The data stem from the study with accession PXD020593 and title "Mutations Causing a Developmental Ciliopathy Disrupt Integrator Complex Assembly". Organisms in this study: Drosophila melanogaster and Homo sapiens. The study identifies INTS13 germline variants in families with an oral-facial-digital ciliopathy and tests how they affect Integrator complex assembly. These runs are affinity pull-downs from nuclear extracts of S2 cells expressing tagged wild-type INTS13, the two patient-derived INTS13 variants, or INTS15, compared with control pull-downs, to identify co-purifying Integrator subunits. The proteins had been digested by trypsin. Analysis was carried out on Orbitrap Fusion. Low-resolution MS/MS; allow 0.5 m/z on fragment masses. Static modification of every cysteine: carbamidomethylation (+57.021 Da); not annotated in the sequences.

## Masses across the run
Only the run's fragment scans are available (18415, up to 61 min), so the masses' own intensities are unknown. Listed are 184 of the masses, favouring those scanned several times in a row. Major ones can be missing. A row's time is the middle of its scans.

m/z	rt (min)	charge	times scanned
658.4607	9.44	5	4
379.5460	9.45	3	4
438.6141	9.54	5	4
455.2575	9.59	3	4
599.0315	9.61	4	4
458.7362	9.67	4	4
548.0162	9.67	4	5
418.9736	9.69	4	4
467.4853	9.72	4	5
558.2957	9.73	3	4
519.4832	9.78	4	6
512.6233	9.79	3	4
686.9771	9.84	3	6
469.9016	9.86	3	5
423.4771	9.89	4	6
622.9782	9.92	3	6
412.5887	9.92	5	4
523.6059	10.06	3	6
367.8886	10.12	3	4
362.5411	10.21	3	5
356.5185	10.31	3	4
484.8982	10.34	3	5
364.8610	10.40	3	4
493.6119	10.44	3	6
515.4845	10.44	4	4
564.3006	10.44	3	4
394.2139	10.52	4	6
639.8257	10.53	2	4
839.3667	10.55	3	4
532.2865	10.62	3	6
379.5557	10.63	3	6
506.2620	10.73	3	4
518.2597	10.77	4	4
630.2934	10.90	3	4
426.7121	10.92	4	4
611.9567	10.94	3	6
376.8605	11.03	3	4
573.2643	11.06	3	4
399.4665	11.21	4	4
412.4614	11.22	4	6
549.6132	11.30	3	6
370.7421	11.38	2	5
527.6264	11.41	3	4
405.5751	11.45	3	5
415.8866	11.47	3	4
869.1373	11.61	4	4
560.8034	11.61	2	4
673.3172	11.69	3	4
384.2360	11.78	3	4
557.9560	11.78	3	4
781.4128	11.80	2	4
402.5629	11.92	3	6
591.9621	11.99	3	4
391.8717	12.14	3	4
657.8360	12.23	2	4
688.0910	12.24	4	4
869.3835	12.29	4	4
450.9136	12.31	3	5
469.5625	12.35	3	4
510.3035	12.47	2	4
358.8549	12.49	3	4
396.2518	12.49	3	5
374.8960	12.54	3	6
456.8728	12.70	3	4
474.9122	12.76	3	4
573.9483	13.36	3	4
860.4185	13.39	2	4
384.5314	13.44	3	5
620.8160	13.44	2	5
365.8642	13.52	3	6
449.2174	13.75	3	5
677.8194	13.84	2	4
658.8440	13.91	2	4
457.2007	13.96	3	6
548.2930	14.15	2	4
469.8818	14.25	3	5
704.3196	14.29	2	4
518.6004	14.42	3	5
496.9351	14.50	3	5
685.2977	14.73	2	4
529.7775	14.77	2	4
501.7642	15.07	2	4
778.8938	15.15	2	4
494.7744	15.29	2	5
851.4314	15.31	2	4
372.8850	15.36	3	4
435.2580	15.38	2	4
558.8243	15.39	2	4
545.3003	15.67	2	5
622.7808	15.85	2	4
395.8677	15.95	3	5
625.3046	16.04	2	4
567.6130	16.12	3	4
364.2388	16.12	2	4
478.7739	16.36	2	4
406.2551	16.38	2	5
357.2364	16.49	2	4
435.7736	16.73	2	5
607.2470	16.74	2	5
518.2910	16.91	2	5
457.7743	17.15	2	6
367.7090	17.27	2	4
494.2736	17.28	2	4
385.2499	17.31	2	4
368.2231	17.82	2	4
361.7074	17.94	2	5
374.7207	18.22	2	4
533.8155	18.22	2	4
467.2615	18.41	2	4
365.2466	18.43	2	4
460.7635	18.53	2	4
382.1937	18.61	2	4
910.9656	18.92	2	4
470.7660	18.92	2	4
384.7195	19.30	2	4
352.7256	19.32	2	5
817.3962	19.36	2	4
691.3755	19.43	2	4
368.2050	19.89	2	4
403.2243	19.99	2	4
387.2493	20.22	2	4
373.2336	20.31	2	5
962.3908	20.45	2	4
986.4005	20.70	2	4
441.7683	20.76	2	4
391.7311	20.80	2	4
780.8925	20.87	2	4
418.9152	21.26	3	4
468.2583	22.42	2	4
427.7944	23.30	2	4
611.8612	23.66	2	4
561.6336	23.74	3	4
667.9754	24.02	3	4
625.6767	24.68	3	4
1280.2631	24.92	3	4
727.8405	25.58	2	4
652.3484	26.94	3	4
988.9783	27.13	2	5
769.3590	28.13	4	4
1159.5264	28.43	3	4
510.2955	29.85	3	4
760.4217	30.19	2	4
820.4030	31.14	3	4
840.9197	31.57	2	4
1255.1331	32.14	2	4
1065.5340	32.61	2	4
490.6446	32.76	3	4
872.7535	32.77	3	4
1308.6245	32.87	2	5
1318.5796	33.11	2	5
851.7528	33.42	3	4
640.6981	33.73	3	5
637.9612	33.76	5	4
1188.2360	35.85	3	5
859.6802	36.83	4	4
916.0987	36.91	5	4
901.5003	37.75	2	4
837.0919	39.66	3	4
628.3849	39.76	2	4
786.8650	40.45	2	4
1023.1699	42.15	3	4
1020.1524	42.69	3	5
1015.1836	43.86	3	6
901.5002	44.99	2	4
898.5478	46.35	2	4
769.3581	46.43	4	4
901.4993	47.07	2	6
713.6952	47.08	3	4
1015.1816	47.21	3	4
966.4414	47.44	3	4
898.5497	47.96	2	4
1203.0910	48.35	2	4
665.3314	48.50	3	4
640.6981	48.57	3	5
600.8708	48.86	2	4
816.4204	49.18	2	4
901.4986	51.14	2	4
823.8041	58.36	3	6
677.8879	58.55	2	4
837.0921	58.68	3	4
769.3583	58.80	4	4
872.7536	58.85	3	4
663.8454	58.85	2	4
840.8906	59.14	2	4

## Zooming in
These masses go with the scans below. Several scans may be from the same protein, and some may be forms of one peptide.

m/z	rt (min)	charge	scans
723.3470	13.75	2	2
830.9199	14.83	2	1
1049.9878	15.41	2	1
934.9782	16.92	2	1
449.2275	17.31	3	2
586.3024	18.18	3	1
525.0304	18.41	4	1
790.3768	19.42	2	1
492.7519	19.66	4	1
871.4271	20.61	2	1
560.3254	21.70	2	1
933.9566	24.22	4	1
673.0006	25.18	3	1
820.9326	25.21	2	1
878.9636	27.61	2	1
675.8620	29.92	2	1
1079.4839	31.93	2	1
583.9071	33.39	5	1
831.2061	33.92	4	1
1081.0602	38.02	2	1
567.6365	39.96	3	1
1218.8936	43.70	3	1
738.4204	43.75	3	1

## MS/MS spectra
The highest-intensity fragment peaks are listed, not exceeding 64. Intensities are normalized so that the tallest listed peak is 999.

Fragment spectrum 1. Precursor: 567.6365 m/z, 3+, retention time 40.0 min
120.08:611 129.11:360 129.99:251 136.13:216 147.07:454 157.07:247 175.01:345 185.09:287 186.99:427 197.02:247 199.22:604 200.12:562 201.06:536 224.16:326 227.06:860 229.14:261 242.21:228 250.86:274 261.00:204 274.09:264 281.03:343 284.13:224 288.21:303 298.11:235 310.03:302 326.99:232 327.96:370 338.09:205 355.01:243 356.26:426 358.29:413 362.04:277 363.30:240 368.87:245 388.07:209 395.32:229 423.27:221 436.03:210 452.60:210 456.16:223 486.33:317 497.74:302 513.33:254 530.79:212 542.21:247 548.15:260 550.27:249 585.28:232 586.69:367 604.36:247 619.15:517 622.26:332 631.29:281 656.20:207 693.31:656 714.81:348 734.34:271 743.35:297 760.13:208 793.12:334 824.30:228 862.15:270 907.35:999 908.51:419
Sequence: DLELLAAIEEEINTK
Posterior probability: 90%
Runners-up: none in contention
Protein: Probable ATP-dependent RNA helicase Dbp45A (Dbp45A, Q07886)
Peak identities: 147.07: y1; 358.29: b3; 129.11: y1-H2O; 362.04: y3; 229.14: b2; 604.36: y5

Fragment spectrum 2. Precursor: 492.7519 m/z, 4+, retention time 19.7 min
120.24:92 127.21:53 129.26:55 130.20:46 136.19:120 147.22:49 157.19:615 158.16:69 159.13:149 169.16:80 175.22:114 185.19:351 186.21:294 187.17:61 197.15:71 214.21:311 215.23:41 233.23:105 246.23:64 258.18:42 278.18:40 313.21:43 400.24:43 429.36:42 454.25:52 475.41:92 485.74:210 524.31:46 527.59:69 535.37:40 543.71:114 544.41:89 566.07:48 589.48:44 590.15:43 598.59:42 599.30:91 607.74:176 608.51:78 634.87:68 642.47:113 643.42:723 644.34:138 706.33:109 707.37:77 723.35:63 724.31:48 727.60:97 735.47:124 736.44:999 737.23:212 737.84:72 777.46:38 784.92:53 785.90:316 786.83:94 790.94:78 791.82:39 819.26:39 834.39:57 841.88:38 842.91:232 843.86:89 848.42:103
Sequence: ALVNVWAQHLSEECRR
Posterior probability: 99%
Runners-up: none in contention
Protein: Large ribosomal subunit protein uL3 (RpL3, O16797)
Peak identities: 736.44: y11^2; 643.42: y10^2; 157.19: a2 or y1-H2O; 185.19: b2; 785.90: y12^2; 842.91: y13^2; 607.74: y9^2; 159.13: imm. W; 543.71: y8^2; 175.22: y1; 475.41: y7^2; 313.21: y2-H2O

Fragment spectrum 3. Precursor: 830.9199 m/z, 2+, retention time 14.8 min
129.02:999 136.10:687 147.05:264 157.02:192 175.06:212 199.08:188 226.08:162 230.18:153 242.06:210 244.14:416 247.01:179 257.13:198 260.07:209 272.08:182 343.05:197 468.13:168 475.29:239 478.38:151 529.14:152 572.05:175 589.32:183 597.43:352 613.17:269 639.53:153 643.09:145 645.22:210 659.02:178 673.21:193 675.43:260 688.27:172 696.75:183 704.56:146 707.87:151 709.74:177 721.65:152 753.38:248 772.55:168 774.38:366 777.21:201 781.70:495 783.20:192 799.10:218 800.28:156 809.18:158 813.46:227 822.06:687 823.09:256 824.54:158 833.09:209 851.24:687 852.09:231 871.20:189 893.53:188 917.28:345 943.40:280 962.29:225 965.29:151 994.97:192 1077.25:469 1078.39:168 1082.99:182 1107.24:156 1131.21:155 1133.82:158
Sequence: IKDNLCNDVNSQIK
Posterior probability: 99%
Runners-up: none in contention
Protein: Syndapin, isoform C (Synd, A0A0B4KH28)
Peak identities: 129.02: y1-H2O; 822.06: parent-H2O^2; 1077.25: y9; 774.38: y13^2; 917.28: y8; 147.05: y1; 475.29: y4; 242.06: b2; 260.07: y2; 589.32: y5; 688.27: y6; 1078.39: y9 isotope

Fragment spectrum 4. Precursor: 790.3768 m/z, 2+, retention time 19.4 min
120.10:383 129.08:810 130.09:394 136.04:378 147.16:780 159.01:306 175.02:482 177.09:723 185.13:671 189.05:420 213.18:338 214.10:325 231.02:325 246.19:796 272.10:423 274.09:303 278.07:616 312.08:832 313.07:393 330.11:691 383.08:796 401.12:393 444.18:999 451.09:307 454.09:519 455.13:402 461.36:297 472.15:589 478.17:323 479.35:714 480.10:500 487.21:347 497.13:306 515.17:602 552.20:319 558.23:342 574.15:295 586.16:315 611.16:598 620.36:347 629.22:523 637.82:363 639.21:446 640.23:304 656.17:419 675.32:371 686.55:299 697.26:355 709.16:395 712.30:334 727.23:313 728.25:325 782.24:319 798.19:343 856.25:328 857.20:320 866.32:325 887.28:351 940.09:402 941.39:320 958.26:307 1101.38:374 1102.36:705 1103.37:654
Sequence: EEAAATTAAAAAATTTSA
Posterior probability: 90%
Runners-up: none in contention
Protein: Large ribosomal subunit protein uL3 (RpL3, O16797)
Peak identities: 312.08: b3-H2O; 383.08: b4-H2O; 177.09: y2; 330.11: b3; 278.07: y3; 472.15: b5; 401.12: b4; 887.28: b10; 231.02: a2; 727.23: b8-H2O

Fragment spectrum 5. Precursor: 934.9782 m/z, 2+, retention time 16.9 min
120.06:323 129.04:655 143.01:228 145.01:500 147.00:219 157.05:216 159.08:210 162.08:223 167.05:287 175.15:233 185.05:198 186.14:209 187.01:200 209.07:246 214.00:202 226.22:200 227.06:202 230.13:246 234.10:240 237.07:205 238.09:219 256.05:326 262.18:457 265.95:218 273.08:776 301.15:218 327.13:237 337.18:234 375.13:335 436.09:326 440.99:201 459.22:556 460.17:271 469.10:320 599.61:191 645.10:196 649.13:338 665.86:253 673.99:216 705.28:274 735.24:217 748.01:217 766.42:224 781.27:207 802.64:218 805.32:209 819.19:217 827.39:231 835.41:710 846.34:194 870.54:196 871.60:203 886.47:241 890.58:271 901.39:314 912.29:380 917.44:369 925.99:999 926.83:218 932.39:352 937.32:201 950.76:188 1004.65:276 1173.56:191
Sequence: KAHVMEIQLNGGSIEDK
Posterior probability: 98%
Runners-up: none in contention
Protein: Large ribosomal subunit protein uL3 (RpL3, O16797)
Peak identities: 925.99: parent-H2O^2; 835.41: y15^2; 129.04: y1-H2O; 262.18: y2; 932.39: y9; 436.09: b4; 469.10: b8^2; 705.28: y7; 337.18: b3; 147.00: y1; 819.19: y8; 781.27: a7; 937.32: b8; 1173.56: y11

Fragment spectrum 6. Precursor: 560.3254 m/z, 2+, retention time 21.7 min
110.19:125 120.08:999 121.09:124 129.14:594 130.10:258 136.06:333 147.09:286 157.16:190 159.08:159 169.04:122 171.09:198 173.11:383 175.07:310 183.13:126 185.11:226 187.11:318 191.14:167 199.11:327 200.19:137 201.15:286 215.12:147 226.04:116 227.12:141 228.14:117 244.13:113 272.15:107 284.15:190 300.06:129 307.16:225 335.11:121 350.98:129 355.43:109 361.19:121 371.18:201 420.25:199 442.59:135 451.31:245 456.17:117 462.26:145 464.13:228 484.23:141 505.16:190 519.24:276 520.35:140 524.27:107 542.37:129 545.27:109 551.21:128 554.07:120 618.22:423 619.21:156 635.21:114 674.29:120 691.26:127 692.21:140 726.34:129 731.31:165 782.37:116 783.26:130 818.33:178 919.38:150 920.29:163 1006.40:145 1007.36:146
Sequence: LSTSIVVLCK
Posterior probability: 99%
Runners-up: none in contention
Protein: Discs overgrown protein kinase (dco, O76324)
Peak identities: 129.14: y1-H2O; 618.22: y5; 173.11: a2; 147.09: y1; 201.15: b2; 519.24: y4; 307.16: y2; 371.18: b4-H2O; 420.25: y3; 284.15: b3-H2O; 818.33: y7; 731.31: y6; 619.21: y5 isotope; 919.38: y8; 1006.40: y9; 484.23: b5-H2O; 551.21: parent-H2O^2; 183.13: b2-H2O; 361.19: a4

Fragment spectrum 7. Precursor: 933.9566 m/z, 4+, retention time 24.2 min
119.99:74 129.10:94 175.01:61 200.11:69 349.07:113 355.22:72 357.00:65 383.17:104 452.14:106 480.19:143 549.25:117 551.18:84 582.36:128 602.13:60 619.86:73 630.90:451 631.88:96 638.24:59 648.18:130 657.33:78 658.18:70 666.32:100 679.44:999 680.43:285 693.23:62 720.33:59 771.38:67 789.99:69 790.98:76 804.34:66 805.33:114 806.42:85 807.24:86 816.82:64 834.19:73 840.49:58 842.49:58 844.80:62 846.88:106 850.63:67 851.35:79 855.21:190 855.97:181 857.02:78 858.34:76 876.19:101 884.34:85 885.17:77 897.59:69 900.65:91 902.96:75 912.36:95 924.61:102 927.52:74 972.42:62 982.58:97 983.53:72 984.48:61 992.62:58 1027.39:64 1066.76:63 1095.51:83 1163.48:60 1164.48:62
Sequence: ELTPGHAHMQQPPPGMPPPGMSVPPPQMGGPPPNLR via the M+1 peak
Posterior probability: 85%
Runners-up: something unlisted (15%)
Protein: Factor interacting with poly(A) polymerase 1 (Fip1, Q9VN31)
Peak identities: 679.44: y13^2; 630.90: y12^2; 480.19: b5-H2O; 582.36: y11^2; 807.24: y8; 1095.51: b21^2; 789.99: b15^2; 693.23: y6; 175.01: y1; 1163.48: y11

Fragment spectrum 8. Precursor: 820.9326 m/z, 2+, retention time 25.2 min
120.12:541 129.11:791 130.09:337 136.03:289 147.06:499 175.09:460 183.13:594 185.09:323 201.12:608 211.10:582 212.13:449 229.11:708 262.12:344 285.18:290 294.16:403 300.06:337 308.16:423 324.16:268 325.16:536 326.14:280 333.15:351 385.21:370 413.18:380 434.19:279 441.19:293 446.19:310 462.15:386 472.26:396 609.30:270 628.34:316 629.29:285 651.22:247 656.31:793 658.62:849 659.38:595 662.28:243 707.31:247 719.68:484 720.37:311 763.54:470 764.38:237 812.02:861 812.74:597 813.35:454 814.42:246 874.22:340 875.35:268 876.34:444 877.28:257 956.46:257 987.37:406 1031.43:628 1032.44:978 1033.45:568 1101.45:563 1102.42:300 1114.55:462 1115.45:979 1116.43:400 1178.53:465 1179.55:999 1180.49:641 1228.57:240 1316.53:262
Sequence: EVITEITREEFFK
Posterior probability: 55%
Runners-up: SDPLLGQDSVGVSPIR via the M+1 peak (20%); something unlisted (25%)
The evidence is split between these peptides.
Protein: Programmed cell death protein 4 (Pdcd4, Q9VY91), if the peptide is right
Peak identities, taking the likeliest candidate: 812.02: parent-H2O^2; 129.11: y1-H2O; 229.11: b2; 201.12: a2; 211.10: b2-H2O; 120.12: imm. F; 147.06: y1; 294.16: y2; 441.19: y3; 324.16: b3-H2O; 956.46: y7; 707.31: y11^2

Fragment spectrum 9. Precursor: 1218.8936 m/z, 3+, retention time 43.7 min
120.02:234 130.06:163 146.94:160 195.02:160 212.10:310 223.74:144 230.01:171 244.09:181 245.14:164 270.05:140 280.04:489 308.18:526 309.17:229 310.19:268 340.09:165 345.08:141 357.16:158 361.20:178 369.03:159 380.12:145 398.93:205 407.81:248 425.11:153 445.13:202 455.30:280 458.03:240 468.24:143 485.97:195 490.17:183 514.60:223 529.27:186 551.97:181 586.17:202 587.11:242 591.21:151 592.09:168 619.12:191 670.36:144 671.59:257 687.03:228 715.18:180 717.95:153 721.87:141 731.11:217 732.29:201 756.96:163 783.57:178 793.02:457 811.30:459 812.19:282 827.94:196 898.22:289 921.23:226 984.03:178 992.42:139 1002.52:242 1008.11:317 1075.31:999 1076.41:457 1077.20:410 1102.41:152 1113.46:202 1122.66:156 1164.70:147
Sequence: EGETSPPIPNPVWTFEQCFAEYPDMLEEITK
Posterior probability: 90%
Runners-up: none in contention
Protein: RNA helicase (Dmel\CG7878, Q7K4L8)
Peak identities: 1075.31: y9 or y17^2; 811.30: b8; 812.19: b8 isotope; 310.19: y5^2; 120.02: imm. F; 490.17: y4; 361.20: y3; 130.06: y1-NH3; 146.94: y1; 1102.41: b11-NH3

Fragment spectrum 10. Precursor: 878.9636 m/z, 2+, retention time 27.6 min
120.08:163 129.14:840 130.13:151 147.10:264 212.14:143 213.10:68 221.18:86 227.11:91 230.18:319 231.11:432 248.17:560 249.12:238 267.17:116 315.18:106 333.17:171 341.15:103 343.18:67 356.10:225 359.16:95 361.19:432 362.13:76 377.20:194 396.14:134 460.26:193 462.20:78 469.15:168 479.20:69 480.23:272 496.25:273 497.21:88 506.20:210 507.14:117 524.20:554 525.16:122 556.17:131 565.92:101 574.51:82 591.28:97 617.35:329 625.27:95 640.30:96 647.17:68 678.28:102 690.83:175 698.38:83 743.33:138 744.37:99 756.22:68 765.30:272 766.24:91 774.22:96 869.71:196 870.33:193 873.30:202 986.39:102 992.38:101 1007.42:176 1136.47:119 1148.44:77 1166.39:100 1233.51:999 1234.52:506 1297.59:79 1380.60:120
Sequence: KTFFPEEISSMVLTK
Posterior probability: 99%
Runners-up: none in contention
Protein: Heat shock 70 kDa protein cognate 4 (Hsc70-4, P11147) (or a close relative)
Peak identities: 1233.51: y11; 129.14: y1-H2O; 248.17: y2; 524.20: b4; 1234.52: y11 isotope; 231.11: y2-NH3; 361.19: y3; 617.35: y11^2; 230.18: b2; 496.25: a4; 765.30: y7; 147.10: y1; 506.20: b4-H2O; 377.20: b3; 460.26: y4; 1007.42: y9; 690.83: y12^2; 120.08: imm. F; 212.14: b2-H2O; 525.16: b4 isotope; 1380.60: y12; 1136.47: y10; 678.28: y6; 992.38: b8; 1166.39: b10; 591.28: y5; 359.16: b3-H2O; 766.24: y7 isotope; 1297.59: b11; 1148.44: b10-H2O; 362.13: y3 isotope; 343.18: y3-H2O

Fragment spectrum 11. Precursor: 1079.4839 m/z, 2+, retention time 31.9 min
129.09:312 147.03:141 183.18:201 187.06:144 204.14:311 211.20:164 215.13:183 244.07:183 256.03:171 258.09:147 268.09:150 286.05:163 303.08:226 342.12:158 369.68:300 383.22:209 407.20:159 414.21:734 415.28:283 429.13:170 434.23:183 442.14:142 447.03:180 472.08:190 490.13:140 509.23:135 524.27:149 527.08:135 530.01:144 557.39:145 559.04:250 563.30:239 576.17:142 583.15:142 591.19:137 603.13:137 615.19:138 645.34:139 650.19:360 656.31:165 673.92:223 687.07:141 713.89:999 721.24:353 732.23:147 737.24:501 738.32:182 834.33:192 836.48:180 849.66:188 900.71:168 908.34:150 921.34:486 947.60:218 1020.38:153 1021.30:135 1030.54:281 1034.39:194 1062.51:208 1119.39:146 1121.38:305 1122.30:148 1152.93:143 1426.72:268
Sequence: DSAGGGGGDFSESLSIASEMVGK
Posterior probability: 99%
Runners-up: none in contention
Protein: RNA helicase (Dmel\CG7878, Q7K4L8)
Peak identities: 921.34: y9; 650.19: y6; 721.24: y7; 129.09: y1-H2O; 204.14: y2; 1121.38: y11; 559.04: b8; 563.30: y5; 303.08: y3; 1034.39: y10; 834.33: y8; 434.23: y4; 256.03: b3-H2O; 286.05: y3-NH3; 908.34: b11; 1122.30: y11 isotope; 187.06: y2-NH3; 147.03: y1

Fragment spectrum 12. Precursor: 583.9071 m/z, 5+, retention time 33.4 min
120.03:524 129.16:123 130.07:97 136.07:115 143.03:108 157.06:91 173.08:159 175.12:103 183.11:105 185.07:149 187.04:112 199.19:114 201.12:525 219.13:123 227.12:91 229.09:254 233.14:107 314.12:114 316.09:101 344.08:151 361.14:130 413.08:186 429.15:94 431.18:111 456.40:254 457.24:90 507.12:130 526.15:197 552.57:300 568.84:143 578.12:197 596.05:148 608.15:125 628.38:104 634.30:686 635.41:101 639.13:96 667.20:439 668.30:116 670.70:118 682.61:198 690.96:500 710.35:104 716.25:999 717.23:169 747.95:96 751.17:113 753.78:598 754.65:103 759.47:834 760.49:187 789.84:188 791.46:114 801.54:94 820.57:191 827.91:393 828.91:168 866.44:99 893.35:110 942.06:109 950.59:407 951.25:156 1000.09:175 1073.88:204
Sequence: IDDISLLFVNMHHLLNEFRPHQAR
Posterior probability: 99%
Runners-up: none in contention
Protein: Mediator of RNA polymerase II transcription subunit 7 (MED7, Q9GYV9)
Peak identities: 716.25: y17^3; 759.47: y12^2; 634.30: y15^3 or y10^2; 753.78: y18^3; 201.12: a2; 120.03: imm. F; 690.96: y11^2 or b12-H2O^2; 667.20: y16^3; 950.59: y15^2; 827.91: y13^2; 552.57: y13^3; 456.40: y7^2; 1073.88: y17^2; 1000.09: y16^2; 344.08: b3; 608.15: y5; 893.35: y14^2 or y7-H2O; 175.12: y1; 316.09: a3; 157.06: y1-H2O

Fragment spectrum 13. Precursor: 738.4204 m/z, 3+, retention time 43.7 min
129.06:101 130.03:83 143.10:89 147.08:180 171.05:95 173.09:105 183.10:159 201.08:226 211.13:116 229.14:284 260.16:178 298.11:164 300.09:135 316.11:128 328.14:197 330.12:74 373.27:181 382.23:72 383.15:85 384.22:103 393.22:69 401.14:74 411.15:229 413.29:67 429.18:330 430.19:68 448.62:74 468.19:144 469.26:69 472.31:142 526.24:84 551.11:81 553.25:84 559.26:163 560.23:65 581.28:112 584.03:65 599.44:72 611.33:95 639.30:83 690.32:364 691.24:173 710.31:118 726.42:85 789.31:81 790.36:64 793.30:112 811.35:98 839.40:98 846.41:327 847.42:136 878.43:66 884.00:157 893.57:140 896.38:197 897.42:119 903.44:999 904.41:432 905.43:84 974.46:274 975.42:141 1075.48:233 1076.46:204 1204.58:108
Sequence: LDVTPLSLGIETAGGVMSVLIK
Posterior probability: 99%
Runners-up: none in contention
Protein: Heat shock 70 kDa protein cognate 4 (Hsc70-4, P11147)
Peak identities: 903.44: y9; 904.41: y9 isotope; 690.32: y6; 429.18: b4; 846.41: y8; 229.14: b2; 974.46: y10; 1075.48: y11; 411.15: b4-H2O; 201.08: a2; 328.14: b3; 896.38: b9; 373.27: y3; 147.08: y1; 260.16: y2; 691.24: y6 isotope; 559.26: y5; 884.00: y18-H2O^2; 472.31: y4; 975.42: y10 isotope; 847.42: y8 isotope; 300.09: a3; 897.42: b9 isotope; 211.13: b2-H2O; 1204.58: y12; 129.06: y1-H2O; 839.40: b8; 611.33: a6 or b12-H2O^2; 726.42: b7; 526.24: b5; 639.30: b6; 789.31: y7; 448.62: b9^2; 401.14: a4; 430.19: b4 isotope; 878.43: b9-H2O; 560.23: y5 isotope

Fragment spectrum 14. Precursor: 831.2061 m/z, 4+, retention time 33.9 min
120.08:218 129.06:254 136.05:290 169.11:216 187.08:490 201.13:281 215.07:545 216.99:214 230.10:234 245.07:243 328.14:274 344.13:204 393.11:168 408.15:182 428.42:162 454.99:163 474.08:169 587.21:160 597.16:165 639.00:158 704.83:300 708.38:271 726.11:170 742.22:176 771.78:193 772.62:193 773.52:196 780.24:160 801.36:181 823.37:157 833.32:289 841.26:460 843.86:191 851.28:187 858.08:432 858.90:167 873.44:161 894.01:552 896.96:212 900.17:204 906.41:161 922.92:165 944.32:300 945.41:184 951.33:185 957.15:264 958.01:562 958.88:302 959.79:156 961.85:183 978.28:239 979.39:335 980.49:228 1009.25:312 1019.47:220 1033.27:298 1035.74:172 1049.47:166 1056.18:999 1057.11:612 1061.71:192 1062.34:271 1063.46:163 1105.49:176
Sequence: unassigned

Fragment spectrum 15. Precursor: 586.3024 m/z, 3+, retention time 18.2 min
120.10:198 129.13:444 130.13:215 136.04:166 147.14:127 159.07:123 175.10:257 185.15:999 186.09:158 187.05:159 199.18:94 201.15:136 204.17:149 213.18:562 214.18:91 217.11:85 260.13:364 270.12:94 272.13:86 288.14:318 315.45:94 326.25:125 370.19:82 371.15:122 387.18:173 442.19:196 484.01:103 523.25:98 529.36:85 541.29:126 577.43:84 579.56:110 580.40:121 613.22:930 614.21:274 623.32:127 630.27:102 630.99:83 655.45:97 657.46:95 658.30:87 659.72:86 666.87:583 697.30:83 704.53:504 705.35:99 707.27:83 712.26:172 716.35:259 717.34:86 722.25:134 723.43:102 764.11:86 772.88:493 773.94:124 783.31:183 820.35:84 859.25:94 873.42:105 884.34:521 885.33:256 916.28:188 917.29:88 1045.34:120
Sequence: IVLVSSLEGHCQTEGK
Posterior probability: 99%
Runners-up: none in contention
Protein: Common Dpr-interacting protein (cDIP, Q9VDD5)
Peak identities: 185.15: a2; 666.87: y12^2; 213.18: b2; 772.88: y14^2; 129.13: y1-H2O; 716.35: y13^2; 916.28: y8; 187.05: y2-NH3; 204.17: y2; 722.25: y6; 147.14: y1; 623.32: y11^2; 326.25: b3; 1045.34: y9; 523.25: y9^2; 859.25: y7; 917.29: y8 isotope

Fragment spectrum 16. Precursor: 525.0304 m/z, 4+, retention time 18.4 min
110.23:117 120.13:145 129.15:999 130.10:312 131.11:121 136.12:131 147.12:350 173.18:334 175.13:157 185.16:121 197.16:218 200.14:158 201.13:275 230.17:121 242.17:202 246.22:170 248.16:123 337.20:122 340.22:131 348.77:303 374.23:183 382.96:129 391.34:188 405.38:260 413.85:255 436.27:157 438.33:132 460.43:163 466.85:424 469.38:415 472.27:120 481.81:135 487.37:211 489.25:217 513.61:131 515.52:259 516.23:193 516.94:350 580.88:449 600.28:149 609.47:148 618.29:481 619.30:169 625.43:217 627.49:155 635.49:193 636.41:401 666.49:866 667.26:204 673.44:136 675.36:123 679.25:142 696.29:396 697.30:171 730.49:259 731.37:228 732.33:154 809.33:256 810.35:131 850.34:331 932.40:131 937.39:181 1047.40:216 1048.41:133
Relative to scan 5, this peptide measures about 228.15 Da heavier. Recurring here: that scan's b3, b4, b8, b8^2 and y1. Moved by the same mass: scan 5's y8 to 1047.40 (y10 here).
Sequence: KAHVMEIQLN[+0.9840]GGSIEDKVK
Posterior probability: 90%
Runners-up: none in contention
Protein: Large ribosomal subunit protein uL3 (RpL3, O16797)
Peak identities: 129.15: y1-H2O; 618.29: y5; 580.88: y11^2; 466.85: y9^2; 469.38: b8^2; 696.29: b6; 147.12: y1; 516.94: b9-H2O^2; 348.77: b6^2; 405.38: b7^2; 809.33: b7; 489.25: y4; 1047.40: y10; 374.23: y3; 937.39: b8; 697.30: b6 isotope; 246.22: y2; 619.30: y5 isotope; 200.14: b2; 436.27: b4; 600.28: y5-H2O; 679.25: b6-NH3; 1048.41: y10 isotope; 438.33: y8^2; 810.35: b7 isotope; 932.40: y9; 337.20: b3; 472.27: y4-NH3

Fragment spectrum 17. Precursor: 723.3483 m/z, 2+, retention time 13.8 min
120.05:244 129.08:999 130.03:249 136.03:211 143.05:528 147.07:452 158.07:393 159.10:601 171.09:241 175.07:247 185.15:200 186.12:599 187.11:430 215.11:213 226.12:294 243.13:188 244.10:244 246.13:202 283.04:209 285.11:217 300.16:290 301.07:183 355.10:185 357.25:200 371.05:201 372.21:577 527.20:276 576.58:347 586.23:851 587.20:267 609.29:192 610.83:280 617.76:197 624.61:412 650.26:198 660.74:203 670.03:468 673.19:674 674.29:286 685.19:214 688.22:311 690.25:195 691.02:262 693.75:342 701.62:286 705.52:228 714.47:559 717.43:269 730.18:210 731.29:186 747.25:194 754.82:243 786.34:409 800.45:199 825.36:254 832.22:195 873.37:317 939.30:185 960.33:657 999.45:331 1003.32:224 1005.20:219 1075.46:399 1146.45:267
Sequence: NANADSSLSPDQVK
Posterior probability: 99%
Runners-up: none in contention
Protein: Syndapin, isoform C (Synd, A0A0B4KH28)
Peak identities: 129.08: y1-H2O; 586.23: y5; 673.19: y6; 960.33: y9; 186.12: b2; 714.47: parent-H2O^2; 147.07: y1; 786.34: y7; 1075.46: y10; 158.07: a2; 873.37: y8; 300.16: b3; 674.29: y6 isotope; 1146.45: y11; 587.20: y5 isotope; 283.04: b3-NH3; 246.13: y2; 371.05: b4; 939.30: b10-H2O

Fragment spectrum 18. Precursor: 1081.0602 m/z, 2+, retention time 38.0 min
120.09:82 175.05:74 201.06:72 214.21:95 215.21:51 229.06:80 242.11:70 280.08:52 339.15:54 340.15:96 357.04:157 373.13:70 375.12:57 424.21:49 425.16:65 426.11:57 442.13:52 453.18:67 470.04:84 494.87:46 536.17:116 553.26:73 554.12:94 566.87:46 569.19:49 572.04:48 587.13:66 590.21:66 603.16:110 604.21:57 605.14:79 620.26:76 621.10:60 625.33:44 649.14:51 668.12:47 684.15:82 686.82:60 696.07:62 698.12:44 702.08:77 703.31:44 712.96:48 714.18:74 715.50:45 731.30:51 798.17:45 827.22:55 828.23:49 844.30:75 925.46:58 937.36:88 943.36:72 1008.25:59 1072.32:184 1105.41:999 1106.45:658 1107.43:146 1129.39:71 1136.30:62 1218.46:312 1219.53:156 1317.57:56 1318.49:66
Sequence: QLDLTCLVLPAGMEQGFLR
Posterior probability: 99%
Runners-up: none in contention
Protein: Programmed cell death protein 4 (Pdcd4, Q9VY91)
Peak identities: 1105.41: y10; 1106.45: y10 isotope; 1218.46: y11; 357.04: b3; 1219.53: y11 isotope; 603.16: y5-NH3; 340.15: b3-NH3; 214.21: a2; 554.12: b5-NH3; 937.36: y8; 470.04: b4; 120.09: imm. F; 620.26: y5; 844.30: b7; 175.05: y1; 714.18: b6-NH3; 943.36: b8; 242.11: b2; 453.18: b4-NH3; 925.46: b8-H2O; 604.21: y5-NH3 isotope; 1317.57: y12; 827.22: b7-NH3; 339.15: b3-H2O; 442.13: a4

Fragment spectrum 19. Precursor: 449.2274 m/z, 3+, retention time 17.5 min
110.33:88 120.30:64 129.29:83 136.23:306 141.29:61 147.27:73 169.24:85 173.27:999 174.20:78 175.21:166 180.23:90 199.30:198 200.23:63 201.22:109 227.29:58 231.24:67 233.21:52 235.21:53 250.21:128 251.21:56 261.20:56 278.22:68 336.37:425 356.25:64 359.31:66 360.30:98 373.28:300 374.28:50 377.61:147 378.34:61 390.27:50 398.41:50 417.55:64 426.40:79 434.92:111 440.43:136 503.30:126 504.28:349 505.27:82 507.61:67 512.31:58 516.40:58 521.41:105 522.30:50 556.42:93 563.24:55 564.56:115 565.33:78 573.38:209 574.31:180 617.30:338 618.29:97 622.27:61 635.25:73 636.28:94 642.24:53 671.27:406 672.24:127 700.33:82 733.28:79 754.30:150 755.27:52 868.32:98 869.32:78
Sequence: unidentified

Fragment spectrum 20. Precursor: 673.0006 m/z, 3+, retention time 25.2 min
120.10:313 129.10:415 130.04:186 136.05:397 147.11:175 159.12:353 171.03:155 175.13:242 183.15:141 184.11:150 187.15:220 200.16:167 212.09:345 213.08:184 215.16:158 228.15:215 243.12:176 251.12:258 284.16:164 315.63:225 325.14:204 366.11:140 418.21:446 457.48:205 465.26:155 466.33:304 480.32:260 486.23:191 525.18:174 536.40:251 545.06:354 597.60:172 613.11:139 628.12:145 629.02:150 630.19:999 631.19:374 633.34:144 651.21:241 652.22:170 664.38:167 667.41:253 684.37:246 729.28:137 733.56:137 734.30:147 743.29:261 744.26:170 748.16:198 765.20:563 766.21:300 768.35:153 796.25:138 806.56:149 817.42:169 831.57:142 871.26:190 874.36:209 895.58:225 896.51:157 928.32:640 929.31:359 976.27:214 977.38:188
Sequence: HLDVADNPNLGQLPDGWR
Posterior probability: 99%
Runners-up: none in contention
Protein: Common Dpr-interacting protein (cDIP, Q9VDD5)
Peak identities: 630.19: y5; 928.32: y8; 765.20: b7; 418.21: y3; 631.19: y5 isotope; 929.31: y8 isotope; 545.06: b10^2; 159.12: imm. W; 766.21: b7 isotope; 743.29: y6; 251.12: b2; 536.40: b5 or b10-H2O^2; 175.13: y1; 651.21: b6; 315.63: y5^2; 976.27: b9; 748.16: b7-NH3; 871.26: y7; 465.26: b4; 366.11: b3

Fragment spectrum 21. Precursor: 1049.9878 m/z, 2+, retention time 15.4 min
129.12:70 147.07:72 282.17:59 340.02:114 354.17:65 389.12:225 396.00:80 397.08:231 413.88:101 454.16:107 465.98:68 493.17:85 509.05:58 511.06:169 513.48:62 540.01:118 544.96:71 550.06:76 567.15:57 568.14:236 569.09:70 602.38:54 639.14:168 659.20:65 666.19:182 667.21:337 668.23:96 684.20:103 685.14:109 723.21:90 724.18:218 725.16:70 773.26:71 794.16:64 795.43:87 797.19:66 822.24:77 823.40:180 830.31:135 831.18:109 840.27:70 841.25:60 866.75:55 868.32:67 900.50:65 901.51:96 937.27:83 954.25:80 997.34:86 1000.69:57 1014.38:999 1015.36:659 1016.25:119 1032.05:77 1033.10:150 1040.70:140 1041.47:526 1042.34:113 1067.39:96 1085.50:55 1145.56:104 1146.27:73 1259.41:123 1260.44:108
Sequence: QGGGGGGGGVGVGGMPSGGGGGGVGNAK
Posterior probability: 90%
Runners-up: none in contention
Protein: Discs overgrown protein kinase (dco, O76324)
Peak identities: 1014.38: y13; 1015.36: y13 isotope; 667.21: b10-NH3; 568.14: b9-NH3; 397.08: b6-NH3; 389.12: y4; 724.18: b11-NH3; 666.19: b10-H2O; 823.40: b12-NH3; 511.06: b8-NH3; 830.31: y11; 1259.41: y16; 340.02: b5-NH3; 1260.44: y16 isotope; 454.16: b7-NH3; 1145.56: y14; 684.20: b10; 668.23: b10-NH3 isotope; 1067.39: b15-H2O; 723.21: b11-H2O; 997.34: y13-NH3; 937.27: b14-NH3; 396.00: b6-H2O; 954.25: b14; 822.24: b12-H2O; 147.07: y1; 773.26: y10; 725.16: b11-NH3 isotope; 569.09: b9-NH3 isotope; 840.27: b12; 129.12: y1-H2O; 659.20: y8; 282.17: b4-H2O; 567.15: b9-H2O; 1085.50: b15; 602.38: y7

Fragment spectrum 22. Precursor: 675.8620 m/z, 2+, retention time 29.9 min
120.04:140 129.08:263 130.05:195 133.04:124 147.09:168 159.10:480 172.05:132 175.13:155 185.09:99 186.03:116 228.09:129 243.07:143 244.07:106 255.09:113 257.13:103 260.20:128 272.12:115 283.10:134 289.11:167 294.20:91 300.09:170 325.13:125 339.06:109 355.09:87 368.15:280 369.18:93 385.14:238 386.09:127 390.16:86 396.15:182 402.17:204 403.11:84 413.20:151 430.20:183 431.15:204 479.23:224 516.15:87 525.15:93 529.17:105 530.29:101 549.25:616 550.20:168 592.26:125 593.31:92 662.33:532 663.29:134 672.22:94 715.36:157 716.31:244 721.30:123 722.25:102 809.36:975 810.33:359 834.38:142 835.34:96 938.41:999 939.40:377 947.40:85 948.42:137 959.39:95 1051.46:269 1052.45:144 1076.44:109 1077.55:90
Sequence: GAGNLEFIFLNR
Posterior probability: 99%
Runners-up: none in contention
Protein: Common Dpr-interacting protein (cDIP, Q9VDD5)
Peak identities: 938.41: y7; 809.36: y6; 549.25: y4; 662.33: y5; 939.40: y7 isotope; 810.33: y6 isotope; 1051.46: y8; 129.08: b2; 385.14: a5 or y3-NH3; 402.17: y3; 396.15: b5-NH3; 300.09: b4; 550.20: y4 isotope; 289.11: y2; 175.13: y1; 413.20: b5; 1052.45: y8 isotope; 120.04: imm. F; 663.29: y5 isotope; 283.10: b4-NH3; 186.03: b3; 272.12: a4 or y2-NH3; 672.22: b7-NH3; 525.15: b6-NH3

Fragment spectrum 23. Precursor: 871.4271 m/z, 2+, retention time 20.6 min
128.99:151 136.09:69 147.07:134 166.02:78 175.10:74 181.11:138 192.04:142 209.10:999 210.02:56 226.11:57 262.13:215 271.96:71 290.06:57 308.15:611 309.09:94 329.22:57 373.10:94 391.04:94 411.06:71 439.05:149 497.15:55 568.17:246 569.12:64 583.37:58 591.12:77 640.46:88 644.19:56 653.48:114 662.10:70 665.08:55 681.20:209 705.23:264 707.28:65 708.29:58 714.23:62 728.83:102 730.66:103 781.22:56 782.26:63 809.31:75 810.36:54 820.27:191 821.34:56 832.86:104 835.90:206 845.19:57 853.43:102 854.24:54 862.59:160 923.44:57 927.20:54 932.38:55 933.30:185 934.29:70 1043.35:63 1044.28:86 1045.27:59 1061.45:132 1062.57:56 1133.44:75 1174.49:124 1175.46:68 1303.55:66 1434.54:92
Relative to scan 5, the neutral mass is about 127.10 Da lighter. The peaks in common include that scan's y1, y2, y7 and y15^2.
Sequence: AHVMEIQLN[+0.9840]GGSIEDK
Posterior probability: 98%
Runners-up: none in contention
Protein: Large ribosomal subunit protein uL3 (RpL3, O16797)
Peak identities: 209.10: b2; 308.15: b3; 705.23: y7; 568.17: b5; 262.13: y2; 681.20: b6; 835.90: y15^2; 820.27: y8; 933.30: y9; 862.59: parent-H2O^2; 128.99: y1-H2O; 439.05: b4; 181.11: a2; 147.07: y1; 1061.45: y10; 1174.49: y11; 373.10: y3-H2O; 391.04: y3; 1434.54: y13; 591.12: y5; 1133.44: b11-H2O; 809.31: b7; 934.29: y9 isotope; 1175.46: y11 isotope; 1303.55: y12; 569.12: b5 isotope; 1043.35: y10-H2O; 290.06: b3-H2O; 781.22: a7; 821.34: y8 isotope; 1062.57: y10 isotope

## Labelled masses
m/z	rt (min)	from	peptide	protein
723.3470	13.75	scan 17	NANADSSLSPDQVK	Synd
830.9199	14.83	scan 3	IKDNLCNDVNSQIK	Synd
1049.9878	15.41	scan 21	QGGGGGGGGVGVGGMPSGGGGGGVGNAK	dco
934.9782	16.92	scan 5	KAHVMEIQLNGGSIEDK	RpL3
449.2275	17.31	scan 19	no label	-
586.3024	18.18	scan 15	IVLVSSLEGHCQTEGK	cDIP
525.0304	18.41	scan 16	KAHVMEIQLN[+0.9840]GGSIEDKVK	RpL3
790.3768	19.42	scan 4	EEAAATTAAAAAATTTSA	RpL3
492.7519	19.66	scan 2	ALVNVWAQHLSEECRR	RpL3
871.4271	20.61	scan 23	AHVMEIQLN[+0.9840]GGSIEDK	RpL3
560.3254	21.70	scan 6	LSTSIVVLCK	dco
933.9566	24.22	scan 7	ELTPGHAHMQQPPPGMPPPGMSVPPPQMGGPPPNLR via the M+1 peak	Fip1
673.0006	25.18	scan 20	HLDVADNPNLGQLPDGWR	cDIP
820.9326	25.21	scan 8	EVITEITREEFFK (uncertain)	Pdcd4, if the peptide is right
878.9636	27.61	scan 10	KTFFPEEISSMVLTK	Hsc70-4 (or a close relative)
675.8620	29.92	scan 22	GAGNLEFIFLNR	cDIP
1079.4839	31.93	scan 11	DSAGGGGGDFSESLSIASEMVGK	RNA helicase (Q7K4L8)
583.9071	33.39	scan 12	IDDISLLFVNMHHLLNEFRPHQAR	MED7
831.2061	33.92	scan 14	no label	-
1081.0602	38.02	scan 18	QLDLTCLVLPAGMEQGFLR	Pdcd4
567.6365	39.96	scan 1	DLELLAAIEEEINTK	Dbp45A
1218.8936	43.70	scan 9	EGETSPPIPNPVWTFEQCFAEYPDMLEEITK	RNA helicase (Q7K4L8)
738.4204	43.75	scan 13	LDVTPLSLGIETAGGVMSVLIK	Hsc70-4

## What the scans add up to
- Scans 2, 4, 5, 16 and 23: 5 peptides of Large ribosomal subunit protein uL3 (RpL3, O16797). These scans cover residues 101-116, 177-195 and 399-416 of its 416 residues.
- Scans 3 and 17: 2 peptides of Syndapin, isoform C (Synd, A0A0B4KH28). These scans cover residues 99-112 and 173-186 of its 495 residues.
- Scans 6 and 21: 2 peptides of Discs overgrown protein kinase (dco, O76324). These scans cover residues 233-242 and 413-440 of its 440 residues.
- Scans 9 and 11: 2 peptides of RNA helicase (Dmel\CG7878, Q7K4L8). These scans cover residues 82-104 and 270-300 of its 703 residues.
- Scans 10 and 13: 2 peptides of Heat shock 70 kDa protein cognate 4 (Hsc70-4, P11147). These scans cover residues 112-126 and 394-415 of its 651 residues. 1 of the peptides could also come from a close relative.
- Scans 15, 20 and 22: 3 peptides of Common Dpr-interacting protein (cDIP, Q9VDD5). These scans cover residues 39-54, 163-174 and 350-367 of its 554 residues.